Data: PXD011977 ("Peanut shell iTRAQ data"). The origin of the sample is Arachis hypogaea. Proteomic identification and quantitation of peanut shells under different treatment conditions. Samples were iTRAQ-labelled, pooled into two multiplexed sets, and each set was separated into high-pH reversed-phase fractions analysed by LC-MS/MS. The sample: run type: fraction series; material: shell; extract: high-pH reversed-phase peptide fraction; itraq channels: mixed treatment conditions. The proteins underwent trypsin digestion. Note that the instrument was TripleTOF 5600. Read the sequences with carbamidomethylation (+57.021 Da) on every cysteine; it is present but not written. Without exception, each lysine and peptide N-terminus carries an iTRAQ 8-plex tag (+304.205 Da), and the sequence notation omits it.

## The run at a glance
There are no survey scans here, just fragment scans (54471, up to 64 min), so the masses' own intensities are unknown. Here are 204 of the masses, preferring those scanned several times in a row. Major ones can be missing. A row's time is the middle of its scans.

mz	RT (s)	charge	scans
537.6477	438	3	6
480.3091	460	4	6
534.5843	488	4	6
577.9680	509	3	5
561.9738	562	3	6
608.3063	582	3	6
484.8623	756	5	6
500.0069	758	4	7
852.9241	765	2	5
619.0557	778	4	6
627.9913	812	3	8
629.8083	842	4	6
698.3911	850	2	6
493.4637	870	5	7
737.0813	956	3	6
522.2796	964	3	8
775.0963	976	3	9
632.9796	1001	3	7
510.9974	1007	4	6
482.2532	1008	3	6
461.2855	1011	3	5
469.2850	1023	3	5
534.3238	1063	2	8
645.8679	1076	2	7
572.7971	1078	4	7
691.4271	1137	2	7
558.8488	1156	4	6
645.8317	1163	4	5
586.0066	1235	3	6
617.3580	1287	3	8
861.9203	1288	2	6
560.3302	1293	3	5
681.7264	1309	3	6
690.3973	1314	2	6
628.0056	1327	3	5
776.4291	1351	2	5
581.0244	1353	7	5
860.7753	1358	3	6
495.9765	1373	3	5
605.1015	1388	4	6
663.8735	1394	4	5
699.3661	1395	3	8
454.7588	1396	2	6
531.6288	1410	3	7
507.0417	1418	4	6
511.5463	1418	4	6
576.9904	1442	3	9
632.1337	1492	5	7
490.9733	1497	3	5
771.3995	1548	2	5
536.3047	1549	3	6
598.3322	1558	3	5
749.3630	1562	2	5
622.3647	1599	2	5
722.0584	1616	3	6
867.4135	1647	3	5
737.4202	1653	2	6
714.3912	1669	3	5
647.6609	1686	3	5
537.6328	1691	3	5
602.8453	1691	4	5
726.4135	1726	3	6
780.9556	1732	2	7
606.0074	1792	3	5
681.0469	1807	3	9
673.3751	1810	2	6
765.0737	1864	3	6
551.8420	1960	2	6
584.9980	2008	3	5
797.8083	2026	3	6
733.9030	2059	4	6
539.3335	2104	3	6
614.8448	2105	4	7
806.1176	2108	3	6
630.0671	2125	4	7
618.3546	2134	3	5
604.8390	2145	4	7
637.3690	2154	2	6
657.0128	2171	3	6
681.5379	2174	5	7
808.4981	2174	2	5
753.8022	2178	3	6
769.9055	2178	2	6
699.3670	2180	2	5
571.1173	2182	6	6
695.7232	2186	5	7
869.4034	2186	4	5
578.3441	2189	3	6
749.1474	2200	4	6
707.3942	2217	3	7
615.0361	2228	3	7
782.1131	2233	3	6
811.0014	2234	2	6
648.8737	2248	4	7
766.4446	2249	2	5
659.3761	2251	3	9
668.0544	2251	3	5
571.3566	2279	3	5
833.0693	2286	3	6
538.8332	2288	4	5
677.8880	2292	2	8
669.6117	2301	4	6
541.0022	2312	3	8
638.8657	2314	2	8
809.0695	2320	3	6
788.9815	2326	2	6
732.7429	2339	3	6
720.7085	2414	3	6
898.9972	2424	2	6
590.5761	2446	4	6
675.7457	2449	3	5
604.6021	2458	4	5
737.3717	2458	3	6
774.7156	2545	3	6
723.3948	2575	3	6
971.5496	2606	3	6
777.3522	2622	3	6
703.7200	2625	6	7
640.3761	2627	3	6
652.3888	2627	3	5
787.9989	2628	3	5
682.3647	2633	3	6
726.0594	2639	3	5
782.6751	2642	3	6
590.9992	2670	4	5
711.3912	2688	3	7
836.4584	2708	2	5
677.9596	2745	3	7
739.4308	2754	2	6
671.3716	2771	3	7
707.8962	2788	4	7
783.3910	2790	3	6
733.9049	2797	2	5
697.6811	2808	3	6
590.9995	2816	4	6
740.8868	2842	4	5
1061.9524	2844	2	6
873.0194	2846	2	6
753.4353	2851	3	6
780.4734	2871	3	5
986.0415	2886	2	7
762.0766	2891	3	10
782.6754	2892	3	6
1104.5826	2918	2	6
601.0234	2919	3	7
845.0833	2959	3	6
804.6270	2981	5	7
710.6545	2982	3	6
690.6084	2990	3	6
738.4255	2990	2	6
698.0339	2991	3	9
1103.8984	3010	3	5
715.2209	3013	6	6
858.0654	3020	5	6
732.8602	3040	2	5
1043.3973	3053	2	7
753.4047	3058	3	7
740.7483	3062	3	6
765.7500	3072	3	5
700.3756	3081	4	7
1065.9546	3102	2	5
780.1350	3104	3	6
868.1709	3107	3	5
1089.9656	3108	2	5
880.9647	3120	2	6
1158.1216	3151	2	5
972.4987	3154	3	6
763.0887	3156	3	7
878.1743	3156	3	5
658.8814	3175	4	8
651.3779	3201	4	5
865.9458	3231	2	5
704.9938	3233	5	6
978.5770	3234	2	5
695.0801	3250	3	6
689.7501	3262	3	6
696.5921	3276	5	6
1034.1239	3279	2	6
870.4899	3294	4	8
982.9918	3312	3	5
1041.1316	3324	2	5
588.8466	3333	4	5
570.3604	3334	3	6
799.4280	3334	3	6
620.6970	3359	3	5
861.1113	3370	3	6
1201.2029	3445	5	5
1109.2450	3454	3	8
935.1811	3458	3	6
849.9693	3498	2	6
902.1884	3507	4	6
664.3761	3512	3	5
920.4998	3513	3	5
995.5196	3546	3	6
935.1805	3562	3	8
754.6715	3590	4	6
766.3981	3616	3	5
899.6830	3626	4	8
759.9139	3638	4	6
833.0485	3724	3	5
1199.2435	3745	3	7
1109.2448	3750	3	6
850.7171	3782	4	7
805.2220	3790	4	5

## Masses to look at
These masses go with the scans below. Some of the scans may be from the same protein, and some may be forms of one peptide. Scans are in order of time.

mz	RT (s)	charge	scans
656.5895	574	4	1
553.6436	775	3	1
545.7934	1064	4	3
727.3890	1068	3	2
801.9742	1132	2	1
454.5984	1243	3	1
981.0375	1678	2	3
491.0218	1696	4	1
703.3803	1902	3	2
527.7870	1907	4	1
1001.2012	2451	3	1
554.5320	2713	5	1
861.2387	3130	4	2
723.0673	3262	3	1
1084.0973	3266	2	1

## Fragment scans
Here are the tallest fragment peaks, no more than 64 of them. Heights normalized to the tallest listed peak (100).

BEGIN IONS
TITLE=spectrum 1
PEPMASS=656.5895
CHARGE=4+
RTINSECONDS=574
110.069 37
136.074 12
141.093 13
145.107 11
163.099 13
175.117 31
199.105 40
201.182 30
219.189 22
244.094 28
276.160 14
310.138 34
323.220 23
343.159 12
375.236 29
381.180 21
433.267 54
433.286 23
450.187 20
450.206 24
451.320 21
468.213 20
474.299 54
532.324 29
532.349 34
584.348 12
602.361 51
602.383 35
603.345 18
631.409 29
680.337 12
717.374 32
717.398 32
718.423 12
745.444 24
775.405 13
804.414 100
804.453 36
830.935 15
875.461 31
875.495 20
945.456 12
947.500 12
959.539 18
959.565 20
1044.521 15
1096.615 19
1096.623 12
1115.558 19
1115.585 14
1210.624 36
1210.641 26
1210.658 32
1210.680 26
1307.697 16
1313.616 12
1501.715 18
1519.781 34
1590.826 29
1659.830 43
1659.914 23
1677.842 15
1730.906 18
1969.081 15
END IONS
Leading candidate: QVVNVDHNPPDASAASN(+0.98)QVVTR (0.90); alternatively QVVNVDHNPPDASAASNQ(+0.98)VVTR (0.05)
From: K Homology domain-containing protein (Ahy_B02g058390, A0A445AEI9)
Fragment matches, assuming the first: [(110.07, "Imm-H"), (175.12, "y(1)"), (244.09, "internal N(+0.98)Q"), (310.14, "internal PPD"), (343.16, "internal N(+0.98)QV"), (375.24, "y(3)"), (433.27, "b(1)"), (474.30, "y(4)"), (532.35, "b(2)"), (584.35, "y(5)-H2O"), (602.36, "y(5)"), (631.41, "b(3)"), (717.40, "y(6)"), (745.44, "b(4)"), (804.41, "y(7)"), (875.46, "y(8)"), (945.46, "b(16)-NH3 2+"), (959.54, "b(6)"), (1096.62, "b(7)"), (1210.64, "b(8)"), (1307.70, "b(9)"), (1519.78, "b(11)"), (1590.83, "b(12)"), (1659.83, "b(13)-H2O"), (1677.84, "b(13)"), (1730.91, "b(14)-H2O")]

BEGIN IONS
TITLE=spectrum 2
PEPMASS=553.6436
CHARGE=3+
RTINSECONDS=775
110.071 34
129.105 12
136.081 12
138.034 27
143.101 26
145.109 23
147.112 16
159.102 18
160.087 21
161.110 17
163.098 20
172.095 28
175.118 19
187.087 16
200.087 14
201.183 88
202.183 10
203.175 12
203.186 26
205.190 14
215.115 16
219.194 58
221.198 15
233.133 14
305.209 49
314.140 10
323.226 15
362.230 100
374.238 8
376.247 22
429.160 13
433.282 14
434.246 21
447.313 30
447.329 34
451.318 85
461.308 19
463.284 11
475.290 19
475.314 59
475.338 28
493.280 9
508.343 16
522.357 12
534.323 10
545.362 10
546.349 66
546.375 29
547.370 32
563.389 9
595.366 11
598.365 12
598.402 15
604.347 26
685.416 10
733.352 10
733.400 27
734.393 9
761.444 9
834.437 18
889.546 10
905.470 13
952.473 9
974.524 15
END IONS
Leading candidate: GIAPTDDSFK (0.95)
From: Alanine--tRNA ligase (Ahy_A03g016492, A0A445E3E5)
Fragment matches: [(305.21, "intact tag"), (362.23, "b(1)"), (429.16, "internal PTDD"), (447.33, "a(2)"), (451.32, "y(1)"), (475.31, "b(2)"), (546.35, "b(3)"), (685.42, "y(3)"), (974.52, "b(7)")]

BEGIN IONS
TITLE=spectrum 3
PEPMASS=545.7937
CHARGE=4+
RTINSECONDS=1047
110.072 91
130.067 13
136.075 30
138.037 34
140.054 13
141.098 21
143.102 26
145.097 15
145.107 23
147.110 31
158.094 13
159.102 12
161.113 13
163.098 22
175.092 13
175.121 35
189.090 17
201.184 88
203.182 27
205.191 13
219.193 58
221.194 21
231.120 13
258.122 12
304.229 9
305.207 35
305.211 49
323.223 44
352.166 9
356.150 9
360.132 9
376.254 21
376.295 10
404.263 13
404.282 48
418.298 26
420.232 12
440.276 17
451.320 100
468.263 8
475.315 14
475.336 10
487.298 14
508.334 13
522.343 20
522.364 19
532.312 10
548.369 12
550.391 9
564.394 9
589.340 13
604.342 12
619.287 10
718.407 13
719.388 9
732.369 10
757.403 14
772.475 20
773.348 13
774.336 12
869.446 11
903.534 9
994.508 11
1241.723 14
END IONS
Leading candidate: VANEFEQHVDNAAK (0.90)
From: Alanine--tRNA ligase (Ahy_A03g016492, A0A445E3E5)
Fragment matches: [(110.07, "Imm-H"), (305.21, "intact tag"), (404.28, "b(1)"), (451.32, "y(1)"), (475.32, "b(2)"), (522.36, "y(2)"), (718.41, "b(4)"), (903.53, "y(6)-H2O"), (994.51, "b(6)")]

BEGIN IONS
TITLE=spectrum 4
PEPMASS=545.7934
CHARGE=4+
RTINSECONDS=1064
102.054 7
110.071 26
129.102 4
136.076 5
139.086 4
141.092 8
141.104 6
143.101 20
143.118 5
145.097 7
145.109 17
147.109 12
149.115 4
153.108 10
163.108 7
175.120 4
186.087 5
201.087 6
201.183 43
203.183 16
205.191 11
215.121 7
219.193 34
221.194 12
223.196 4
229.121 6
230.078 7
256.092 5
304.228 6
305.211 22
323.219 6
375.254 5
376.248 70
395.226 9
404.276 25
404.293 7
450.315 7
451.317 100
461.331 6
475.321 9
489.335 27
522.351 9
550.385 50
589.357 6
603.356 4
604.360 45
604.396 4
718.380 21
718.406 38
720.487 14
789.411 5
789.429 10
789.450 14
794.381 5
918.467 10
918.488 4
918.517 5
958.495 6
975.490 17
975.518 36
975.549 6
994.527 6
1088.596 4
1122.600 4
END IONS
The same precursor as scan 3 and at about the same time. Recurring here: scan 3's b(1), b(2), b(4), b(6), y(1) and y(2).
Leading candidate: VANEFEQHVDNAAK (0.99)
From: Alanine--tRNA ligase (Ahy_A03g016492, A0A445E3E5)
Fragment matches: [(102.05, "Imm-E"), (110.07, "Imm-H"), (305.21, "intact tag"), (404.28, "b(1)"), (451.32, "y(1)"), (475.32, "b(2)"), (522.35, "y(2)"), (589.36, "b(3)"), (718.41, "b(4)"), (794.38, "b(11) 2+"), (994.53, "b(6)")]

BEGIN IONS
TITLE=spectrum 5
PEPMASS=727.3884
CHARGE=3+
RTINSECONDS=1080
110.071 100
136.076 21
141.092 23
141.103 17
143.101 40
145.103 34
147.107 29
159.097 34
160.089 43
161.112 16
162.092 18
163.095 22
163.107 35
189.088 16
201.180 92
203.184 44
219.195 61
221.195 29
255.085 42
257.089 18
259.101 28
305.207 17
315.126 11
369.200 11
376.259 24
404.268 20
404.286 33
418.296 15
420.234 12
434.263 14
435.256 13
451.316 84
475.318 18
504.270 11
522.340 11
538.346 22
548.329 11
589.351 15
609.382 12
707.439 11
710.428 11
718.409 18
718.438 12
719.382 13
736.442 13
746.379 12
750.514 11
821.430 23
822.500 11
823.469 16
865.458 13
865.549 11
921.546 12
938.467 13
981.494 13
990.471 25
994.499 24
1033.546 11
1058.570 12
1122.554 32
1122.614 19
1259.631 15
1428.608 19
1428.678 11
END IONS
The same neutral mass as scan 4, in a different charge state and at about the same time. The peaks in common include scan 4's b(1), b(2), b(3), b(4) and y(1).
Leading candidate: VANEFEQHVDNAAK (0.99)
From: Alanine--tRNA ligase (Ahy_A03g016492, A0A445E3E5)
Fragment matches: [(110.07, "Imm-H"), (404.29, "b(1)"), (451.32, "y(1)"), (475.32, "b(2)"), (589.35, "b(3)"), (707.44, "y(4)"), (718.41, "b(4)"), (865.46, "b(5)"), (921.55, "y(6)"), (994.50, "b(6)"), (1058.57, "y(7)"), (1122.55, "b(7)"), (1259.63, "b(8)")]

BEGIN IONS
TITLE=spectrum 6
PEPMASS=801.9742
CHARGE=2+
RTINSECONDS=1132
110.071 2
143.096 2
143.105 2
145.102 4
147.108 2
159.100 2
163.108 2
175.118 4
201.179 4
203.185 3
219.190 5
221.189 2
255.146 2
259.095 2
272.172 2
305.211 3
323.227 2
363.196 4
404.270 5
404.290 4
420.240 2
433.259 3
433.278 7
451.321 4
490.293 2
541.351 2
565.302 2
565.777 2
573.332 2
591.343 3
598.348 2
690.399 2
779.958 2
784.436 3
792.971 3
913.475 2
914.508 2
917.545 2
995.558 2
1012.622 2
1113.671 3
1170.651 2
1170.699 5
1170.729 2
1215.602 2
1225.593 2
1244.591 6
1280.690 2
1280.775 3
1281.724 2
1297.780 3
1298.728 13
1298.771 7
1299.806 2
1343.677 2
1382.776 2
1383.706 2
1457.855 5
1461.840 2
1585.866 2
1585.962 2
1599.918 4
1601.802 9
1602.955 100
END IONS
Leading candidate: QGTVINLTVTPR (0.90)
From: Nas2 N-terminal domain-containing protein (Ahy_B03g064874, A0A445A0G2)
Fragment matches: [(175.12, "y(1)"), (255.15, "y(2)-NH3"), (272.17, "y(2)"), (433.28, "b(1)"), (490.29, "b(2)"), (573.33, "y(5)"), (591.34, "b(3)"), (690.40, "b(4)"), (792.97, "precursor-H2O 2+"), (917.55, "b(6)"), (1012.62, "y(9)"), (1113.67, "y(10)"), (1170.70, "y(11)"), (1602.96, "precursor")]

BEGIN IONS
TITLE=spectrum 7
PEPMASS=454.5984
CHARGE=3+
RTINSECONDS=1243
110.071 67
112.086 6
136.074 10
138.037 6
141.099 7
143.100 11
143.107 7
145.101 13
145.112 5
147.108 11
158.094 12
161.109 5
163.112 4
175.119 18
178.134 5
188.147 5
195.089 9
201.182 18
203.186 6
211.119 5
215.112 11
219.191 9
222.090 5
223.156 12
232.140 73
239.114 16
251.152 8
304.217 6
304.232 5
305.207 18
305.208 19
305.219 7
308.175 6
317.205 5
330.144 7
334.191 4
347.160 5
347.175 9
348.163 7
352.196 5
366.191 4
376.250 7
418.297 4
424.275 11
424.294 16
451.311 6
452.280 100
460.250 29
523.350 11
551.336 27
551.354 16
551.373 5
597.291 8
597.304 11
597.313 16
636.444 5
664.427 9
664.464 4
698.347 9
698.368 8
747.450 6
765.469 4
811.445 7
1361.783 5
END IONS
Leading candidate: FVLTHLDGR (0.99)
From: a variant or close relative of Uncharacterized protein (Ahy_A02g009494, A0A445EH67)
Fragment matches: [(110.07, "Imm-H"), (112.09, "Imm-R-NH3"), (158.09, "y(1)-NH3"), (175.12, "y(1)"), (211.12, "internal TH-CO"), (215.11, "y(2)-NH3"), (223.16, "internal HL-CO"), (232.14, "y(2)"), (239.11, "internal TH"), (251.15, "internal HL"), (330.14, "y(3)-NH3"), (352.20, "internal LTH"), (424.29, "a(1)"), (452.28, "b(1)"), (460.25, "y(4)"), (523.35, "a(2)"), (551.35, "b(2)"), (597.31, "y(5)"), (636.44, "a(3)"), (664.43, "b(3)"), (698.37, "y(6)"), (765.47, "b(4)"), (811.45, "y(7)"), (1361.78, "precursor")]

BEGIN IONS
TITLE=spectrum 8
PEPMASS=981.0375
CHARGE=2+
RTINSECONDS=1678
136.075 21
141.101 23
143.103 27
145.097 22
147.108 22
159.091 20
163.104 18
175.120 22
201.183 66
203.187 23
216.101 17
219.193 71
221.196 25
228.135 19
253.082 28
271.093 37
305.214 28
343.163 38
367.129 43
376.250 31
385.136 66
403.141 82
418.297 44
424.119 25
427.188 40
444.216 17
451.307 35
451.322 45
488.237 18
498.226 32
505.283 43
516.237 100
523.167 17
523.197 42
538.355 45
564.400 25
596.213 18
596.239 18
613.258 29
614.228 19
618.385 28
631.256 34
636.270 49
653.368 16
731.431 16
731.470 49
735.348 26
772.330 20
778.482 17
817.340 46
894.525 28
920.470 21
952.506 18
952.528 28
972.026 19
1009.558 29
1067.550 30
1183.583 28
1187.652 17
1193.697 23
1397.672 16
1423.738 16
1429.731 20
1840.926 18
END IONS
Leading candidate: LDGVESYDVDLK (0.90)
From: Copper transport protein (Ahy_A09g042585, A0A444XRZ2)
Fragment matches: [(136.08, "Imm-Y"), (305.21, "intact tag"), (418.30, "b(1)"), (451.32, "y(1)"), (564.40, "y(2)"), (778.48, "y(4)"), (972.03, "precursor-H2O 2+"), (1183.58, "b(8)"), (1397.67, "b(10)")]

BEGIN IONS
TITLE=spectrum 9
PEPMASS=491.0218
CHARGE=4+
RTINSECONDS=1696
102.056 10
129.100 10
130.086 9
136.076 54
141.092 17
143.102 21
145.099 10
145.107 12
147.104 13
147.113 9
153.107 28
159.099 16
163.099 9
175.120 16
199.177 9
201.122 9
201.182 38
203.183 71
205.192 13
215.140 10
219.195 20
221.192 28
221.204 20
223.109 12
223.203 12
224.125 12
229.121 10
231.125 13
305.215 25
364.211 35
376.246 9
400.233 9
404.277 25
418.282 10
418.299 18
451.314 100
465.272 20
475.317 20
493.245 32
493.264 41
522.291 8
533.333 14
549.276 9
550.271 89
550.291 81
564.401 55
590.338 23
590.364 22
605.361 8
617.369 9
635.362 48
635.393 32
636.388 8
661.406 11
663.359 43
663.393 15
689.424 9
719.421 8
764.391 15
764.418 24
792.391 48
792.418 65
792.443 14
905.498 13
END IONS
The same neutral mass as scan 8, at another charge and at about the same time. Recurring here: scan 8's b(1), y(1) and y(2).
Leading candidate: LDGVESYDVDLK (0.99)
From: Copper transport protein (Ahy_A09g042585, A0A444XRZ2)
Fragment matches: [(102.06, "Imm-E"), (136.08, "Imm-Y"), (305.22, "intact tag"), (418.30, "b(1)"), (451.31, "y(1)"), (533.33, "b(2)"), (564.40, "y(2)"), (590.34, "b(3)"), (661.41, "y(3)-H2O"), (689.42, "b(4)"), (905.50, "b(6)")]

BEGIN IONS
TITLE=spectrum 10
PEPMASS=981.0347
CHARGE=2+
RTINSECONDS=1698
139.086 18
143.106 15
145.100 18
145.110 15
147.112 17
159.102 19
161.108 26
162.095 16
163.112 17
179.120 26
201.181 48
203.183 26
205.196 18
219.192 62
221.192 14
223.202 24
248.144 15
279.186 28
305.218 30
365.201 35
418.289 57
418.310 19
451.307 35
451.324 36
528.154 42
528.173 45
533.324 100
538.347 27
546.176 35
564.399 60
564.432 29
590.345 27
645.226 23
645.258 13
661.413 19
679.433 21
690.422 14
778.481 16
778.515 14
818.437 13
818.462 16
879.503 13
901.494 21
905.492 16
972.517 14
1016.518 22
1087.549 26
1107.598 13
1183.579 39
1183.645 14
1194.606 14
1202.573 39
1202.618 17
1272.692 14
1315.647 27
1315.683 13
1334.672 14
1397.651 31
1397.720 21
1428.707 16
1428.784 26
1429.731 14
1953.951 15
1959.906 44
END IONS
The same neutral mass as scan 9, at another charge and at about the same time. The peaks in common include that scan's b(1), b(2), b(3), b(6), y(1) and y(2).
Leading candidate: LDGVESYDVDLK (0.99)
From: Copper transport protein (Ahy_A09g042585, A0A444XRZ2)
Fragment matches: [(418.29, "b(1)"), (451.32, "y(1)"), (533.32, "b(2)"), (564.40, "y(2)"), (590.35, "b(3)"), (661.41, "y(3)-H2O"), (679.43, "y(3)"), (818.46, "b(5)"), (905.49, "b(6)"), (972.52, "precursor-NH3 2+"), (1183.58, "b(8)"), (1397.65, "b(10)")]

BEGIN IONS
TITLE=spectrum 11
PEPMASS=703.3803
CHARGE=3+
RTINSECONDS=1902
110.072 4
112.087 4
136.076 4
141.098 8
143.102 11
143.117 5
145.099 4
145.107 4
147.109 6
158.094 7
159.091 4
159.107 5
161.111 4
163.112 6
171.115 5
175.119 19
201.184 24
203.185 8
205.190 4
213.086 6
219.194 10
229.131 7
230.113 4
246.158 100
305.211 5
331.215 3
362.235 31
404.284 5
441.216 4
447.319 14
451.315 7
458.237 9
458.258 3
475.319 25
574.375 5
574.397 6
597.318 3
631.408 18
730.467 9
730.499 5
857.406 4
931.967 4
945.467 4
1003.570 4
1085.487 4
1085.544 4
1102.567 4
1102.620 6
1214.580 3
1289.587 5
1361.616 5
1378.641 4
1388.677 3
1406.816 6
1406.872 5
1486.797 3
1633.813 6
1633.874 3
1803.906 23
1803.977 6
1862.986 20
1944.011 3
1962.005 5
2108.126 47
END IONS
Leading candidate: GIVGVFETQMQRPDAR (0.99)
From: K Homology domain-containing protein (Ahy_B02g058390, A0A445AEI9)
Fragment matches: [(112.09, "Imm-R-NH3"), (158.09, "y(1)-NH3"), (175.12, "y(1)"), (213.09, "internal PD"), (229.13, "y(2)-NH3"), (230.11, "internal TQ"), (246.16, "y(2)"), (305.21, "intact tag"), (362.24, "b(1)"), (458.24, "y(4)"), (475.32, "b(2)"), (631.41, "b(4)"), (1633.81, "y(14)"), (1633.87, "b(12)-NH3"), (1862.99, "b(14)"), (2108.13, "precursor")]

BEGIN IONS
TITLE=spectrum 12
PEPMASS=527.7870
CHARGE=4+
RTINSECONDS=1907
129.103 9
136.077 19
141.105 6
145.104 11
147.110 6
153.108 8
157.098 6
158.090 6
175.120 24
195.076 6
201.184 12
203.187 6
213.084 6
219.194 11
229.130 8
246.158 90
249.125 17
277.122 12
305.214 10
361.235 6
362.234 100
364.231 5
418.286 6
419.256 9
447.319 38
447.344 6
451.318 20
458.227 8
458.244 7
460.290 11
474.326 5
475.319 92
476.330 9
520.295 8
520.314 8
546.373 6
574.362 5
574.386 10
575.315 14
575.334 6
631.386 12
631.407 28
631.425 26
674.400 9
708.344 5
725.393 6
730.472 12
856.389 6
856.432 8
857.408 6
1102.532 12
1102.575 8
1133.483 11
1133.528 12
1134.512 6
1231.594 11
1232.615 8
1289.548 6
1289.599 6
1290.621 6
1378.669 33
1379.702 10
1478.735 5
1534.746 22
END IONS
The same neutral mass as scan 11, at another charge and at about the same time. The peaks in common include scan 11's b(1), b(2), b(4), y(1), y(2) and y(4).
Leading candidate: GIVGVFETQMQRPDAR (0.99)
From: K Homology domain-containing protein (Ahy_B02g058390, A0A445AEI9)
Fragment matches: [(129.10, "internal VG-CO"), (157.10, "internal VG"), (158.09, "y(1)-NH3"), (175.12, "y(1)"), (229.13, "y(2)-NH3"), (246.16, "y(2)"), (305.21, "intact tag"), (362.23, "b(1)"), (447.32, "a(2)"), (458.24, "y(4)"), (475.32, "b(2)"), (574.39, "b(3)"), (631.41, "b(4)"), (730.47, "b(5)"), (1102.53, "y(9)"), (1231.59, "y(10)"), (1378.67, "y(11)"), (1534.75, "y(13)")]

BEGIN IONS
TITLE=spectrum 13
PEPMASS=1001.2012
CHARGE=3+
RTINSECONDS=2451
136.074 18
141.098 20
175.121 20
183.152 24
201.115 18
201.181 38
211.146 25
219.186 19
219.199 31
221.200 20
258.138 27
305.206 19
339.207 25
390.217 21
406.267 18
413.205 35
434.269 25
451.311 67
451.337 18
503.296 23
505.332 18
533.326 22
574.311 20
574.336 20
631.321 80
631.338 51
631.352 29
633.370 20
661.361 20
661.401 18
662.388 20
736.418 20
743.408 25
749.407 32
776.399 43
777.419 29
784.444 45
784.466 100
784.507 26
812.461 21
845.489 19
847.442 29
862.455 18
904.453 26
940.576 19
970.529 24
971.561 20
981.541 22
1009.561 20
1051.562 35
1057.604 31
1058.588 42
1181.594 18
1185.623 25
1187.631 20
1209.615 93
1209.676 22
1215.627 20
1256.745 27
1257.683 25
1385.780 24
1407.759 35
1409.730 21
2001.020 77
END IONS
Leading candidate: EVQN(+0.98)AGFSAPTPIQAQSWPIALQSR (0.85); alternatively EVQ(+0.98)NAGFSAPTPIQAQSWPIALQSR (0.10)
From: RNA helicase (Ahy_B05g074522, A0A444YZ49)
Fragment matches, assuming the first: [(175.12, "y(1)"), (390.22, "y(3)"), (406.27, "a(1)"), (503.30, "y(4)"), (505.33, "a(2)"), (533.33, "b(2)"), (574.34, "y(5)"), (749.41, "y(13) 2+"), (776.40, "b(4)"), (784.47, "y(7)"), (847.44, "b(5)"), (904.45, "b(6)"), (970.53, "y(8)"), (1185.62, "y(10)"), (1209.62, "b(9)")]

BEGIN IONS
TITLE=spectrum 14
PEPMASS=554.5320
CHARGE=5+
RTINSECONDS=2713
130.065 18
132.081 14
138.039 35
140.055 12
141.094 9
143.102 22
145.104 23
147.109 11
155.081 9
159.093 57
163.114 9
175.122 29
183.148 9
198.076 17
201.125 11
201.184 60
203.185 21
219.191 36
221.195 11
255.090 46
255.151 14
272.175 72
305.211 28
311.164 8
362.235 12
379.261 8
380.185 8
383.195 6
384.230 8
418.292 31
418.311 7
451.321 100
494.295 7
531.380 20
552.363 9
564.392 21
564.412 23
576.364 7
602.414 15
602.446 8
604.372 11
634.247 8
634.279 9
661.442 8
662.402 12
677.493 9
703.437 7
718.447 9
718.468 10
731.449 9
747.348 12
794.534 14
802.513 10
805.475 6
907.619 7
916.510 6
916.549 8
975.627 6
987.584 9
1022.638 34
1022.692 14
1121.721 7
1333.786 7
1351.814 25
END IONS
Leading candidate: GKLDVTEWLTN(+0.98)ALGPLK (0.70); alternatively GKLDVTEWLTNALGPLK with an M+1 precursor (0.20)
From: Alanine--tRNA ligase (Ahy_A03g016492, A0A445E3E5)
Fragment matches, assuming the first: [(159.09, "Imm-W"), (305.21, "intact tag"), (362.24, "b(1)"), (451.32, "y(1)"), (552.36, "b(5)-H2O 2+"), (564.41, "y(2)"), (661.44, "y(3)"), (718.47, "y(4)"), (794.53, "b(2)"), (907.62, "b(3)"), (1022.64, "b(4)"), (1121.72, "b(5)"), (1333.79, "b(7)-H2O"), (1351.81, "b(7)")]

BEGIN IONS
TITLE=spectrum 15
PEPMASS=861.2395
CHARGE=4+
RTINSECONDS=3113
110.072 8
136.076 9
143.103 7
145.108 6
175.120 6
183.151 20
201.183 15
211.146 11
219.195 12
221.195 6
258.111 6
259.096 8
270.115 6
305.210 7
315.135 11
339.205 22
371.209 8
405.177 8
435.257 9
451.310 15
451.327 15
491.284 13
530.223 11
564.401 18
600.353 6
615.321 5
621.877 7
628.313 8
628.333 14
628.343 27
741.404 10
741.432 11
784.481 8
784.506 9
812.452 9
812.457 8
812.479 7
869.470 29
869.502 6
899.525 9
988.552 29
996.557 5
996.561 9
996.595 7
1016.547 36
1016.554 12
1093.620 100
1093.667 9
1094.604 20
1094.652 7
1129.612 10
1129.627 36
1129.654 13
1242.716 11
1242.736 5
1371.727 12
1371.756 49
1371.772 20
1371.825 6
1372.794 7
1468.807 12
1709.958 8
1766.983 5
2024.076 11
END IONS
Leading candidate: GEHIAGFLLEPIQGEAGVIIPPDGYLK (0.99)
From: Ornithine aminotransferase (Ahy_A03g010236, A0A445DM37)
Fragment matches: [(110.07, "Imm-H"), (136.08, "Imm-Y"), (183.15, "internal PI-CO"), (211.15, "internal PI"), (258.11, "internal GEA"), (305.21, "intact tag"), (339.21, "internal PIQ"), (371.21, "b(4) 2+"), (451.31, "y(1)"), (491.28, "b(2)"), (530.22, "internal PPDGY"), (564.40, "y(2)"), (628.33, "b(3)"), (741.43, "b(4)"), (784.48, "y(4)"), (812.46, "b(5)"), (869.47, "b(6)"), (899.53, "y(5)"), (988.55, "a(7)"), (996.56, "y(6)"), (1016.55, "b(7)"), (1093.62, "y(7)"), (1129.63, "b(8)"), (1242.72, "b(9)"), (1371.76, "b(10)"), (1468.81, "b(11)"), (1709.96, "b(13)"), (1766.98, "b(14)"), (2024.08, "b(17)")]

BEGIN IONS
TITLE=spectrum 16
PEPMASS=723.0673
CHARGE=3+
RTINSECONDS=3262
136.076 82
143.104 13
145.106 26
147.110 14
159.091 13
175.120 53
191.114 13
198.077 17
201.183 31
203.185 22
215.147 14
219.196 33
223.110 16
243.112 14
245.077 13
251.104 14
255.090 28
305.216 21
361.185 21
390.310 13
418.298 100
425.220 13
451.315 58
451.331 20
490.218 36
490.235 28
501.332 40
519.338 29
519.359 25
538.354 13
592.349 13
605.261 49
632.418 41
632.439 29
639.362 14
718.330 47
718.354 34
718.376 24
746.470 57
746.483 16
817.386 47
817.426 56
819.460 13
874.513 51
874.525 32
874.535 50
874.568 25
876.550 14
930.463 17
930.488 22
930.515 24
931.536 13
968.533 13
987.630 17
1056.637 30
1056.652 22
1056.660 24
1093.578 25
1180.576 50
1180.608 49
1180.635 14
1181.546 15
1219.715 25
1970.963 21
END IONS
Leading candidate: ITLNQISYLVLDEADR (0.99)
From: RNA helicase (Ahy_B05g074522, A0A444YZ49)
Fragment matches: [(136.08, "Imm-Y"), (175.12, "y(1)"), (223.11, "internal SY-CO"), (245.08, "internal DE"), (251.10, "internal SY"), (305.22, "intact tag"), (361.19, "y(3)"), (390.31, "a(1)"), (418.30, "b(1)"), (490.22, "y(4)"), (501.33, "b(2)-H2O"), (519.34, "b(2)"), (605.26, "y(5)"), (632.44, "b(3)"), (718.33, "y(6)"), (746.47, "b(4)"), (874.54, "b(5)"), (930.49, "y(8)"), (987.63, "b(6)"), (1056.64, "b(7)-H2O"), (1180.58, "y(10)"), (1219.72, "b(8)-H2O")]

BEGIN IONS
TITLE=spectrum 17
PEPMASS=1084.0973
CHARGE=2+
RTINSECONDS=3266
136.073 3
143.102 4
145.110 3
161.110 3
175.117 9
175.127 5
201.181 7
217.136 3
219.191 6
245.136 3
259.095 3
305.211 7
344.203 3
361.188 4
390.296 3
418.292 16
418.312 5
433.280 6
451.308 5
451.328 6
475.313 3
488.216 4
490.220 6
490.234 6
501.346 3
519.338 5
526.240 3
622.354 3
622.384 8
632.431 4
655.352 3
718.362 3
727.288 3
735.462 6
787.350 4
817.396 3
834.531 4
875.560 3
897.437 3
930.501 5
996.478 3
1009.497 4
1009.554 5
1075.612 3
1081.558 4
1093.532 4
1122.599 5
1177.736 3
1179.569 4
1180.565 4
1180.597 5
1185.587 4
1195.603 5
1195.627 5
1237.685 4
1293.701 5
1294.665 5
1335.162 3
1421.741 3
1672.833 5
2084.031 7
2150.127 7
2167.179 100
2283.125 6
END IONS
The same neutral mass as scan 16, at another charge and at about the same time. The peaks in common include scan 16's b(1), b(2), b(3), y(1), y(3), y(4), y(8) and y(10).
Leading candidate: ITLNQISYLVLDEADR (0.99)
From: RNA helicase (Ahy_B05g074522, A0A444YZ49)
Fragment matches: [(136.07, "Imm-Y"), (175.12, "y(1)"), (305.21, "intact tag"), (361.19, "y(3)"), (390.30, "a(1)"), (418.29, "b(1)"), (490.22, "y(4)"), (519.34, "b(2)"), (632.43, "b(3)"), (817.40, "y(7)"), (930.50, "y(8)"), (1093.53, "y(9)"), (1180.60, "y(10)"), (1237.69, "b(8)"), (1421.74, "y(12)"), (2167.18, "precursor")]

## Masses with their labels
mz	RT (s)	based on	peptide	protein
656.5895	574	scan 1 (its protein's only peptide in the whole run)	QVVNVDHNPPDASAASN(+0.98)QVVTR (site uncertain)	K Homology domain-containing protein (A0A445AEI9) (rests on one peptide)
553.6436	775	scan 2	GIAPTDDSFK	Alanine--tRNA ligase (A0A445E3E5)
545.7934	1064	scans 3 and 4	VANEFEQHVDNAAK	Alanine--tRNA ligase (A0A445E3E5)
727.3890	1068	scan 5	VANEFEQHVDNAAK	Alanine--tRNA ligase (A0A445E3E5)
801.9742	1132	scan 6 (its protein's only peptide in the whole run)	QGTVINLTVTPR	Nas2 N-terminal domain-containing protein (A0A445A0G2) (rests on one peptide)
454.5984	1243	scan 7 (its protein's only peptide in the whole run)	FVLTHLDGR	a variant or close relative of Uncharacterized protein (A0A445EH67) (rests on one peptide)
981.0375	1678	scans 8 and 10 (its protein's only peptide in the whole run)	LDGVESYDVDLK	Copper transport protein (A0A444XRZ2) (rests on one peptide)
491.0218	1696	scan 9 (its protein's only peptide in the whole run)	LDGVESYDVDLK	Copper transport protein (A0A444XRZ2) (rests on one peptide)
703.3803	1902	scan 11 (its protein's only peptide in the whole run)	GIVGVFETQMQRPDAR	K Homology domain-containing protein (A0A445AEI9) (rests on one peptide)
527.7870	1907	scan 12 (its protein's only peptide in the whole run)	GIVGVFETQMQRPDAR	K Homology domain-containing protein (A0A445AEI9) (rests on one peptide)
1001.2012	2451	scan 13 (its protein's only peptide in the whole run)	EVQN(+0.98)AGFSAPTPIQAQSWPIALQSR (site uncertain)	RNA helicase (A0A444YZ49) (rests on one peptide)
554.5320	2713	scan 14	GKLDVTEWLTN(+0.98)ALGPLK (uncertain)	Alanine--tRNA ligase (A0A445E3E5)
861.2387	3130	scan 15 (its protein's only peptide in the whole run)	GEHIAGFLLEPIQGEAGVIIPPDGYLK	Ornithine aminotransferase (A0A445DM37) (rests on one peptide)
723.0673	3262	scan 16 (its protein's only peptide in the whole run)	ITLNQISYLVLDEADR	RNA helicase (A0A444YZ49) (rests on one peptide)
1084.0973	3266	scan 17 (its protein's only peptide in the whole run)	ITLNQISYLVLDEADR	RNA helicase (A0A444YZ49) (rests on one peptide)

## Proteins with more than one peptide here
- Scans 1, 11 and 12: 2 peptides of K Homology domain-containing protein (Ahy_B02g058390, A0A445AEI9). These scans cover residues 198-219 and 297-312 of its 515 residues.
- Scans 2, 3, 4, 5 and 14: 3 peptides of Alanine--tRNA ligase (Ahy_A03g016492, A0A445E3E5). These scans cover residues 534-543, 809-822 and 950-966 of its 1003 residues.
- Scans 13, 16 and 17: 2 peptides of RNA helicase (Ahy_B05g074522, A0A444YZ49). These scans cover residues 193-217 and 321-336 of its 819 residues.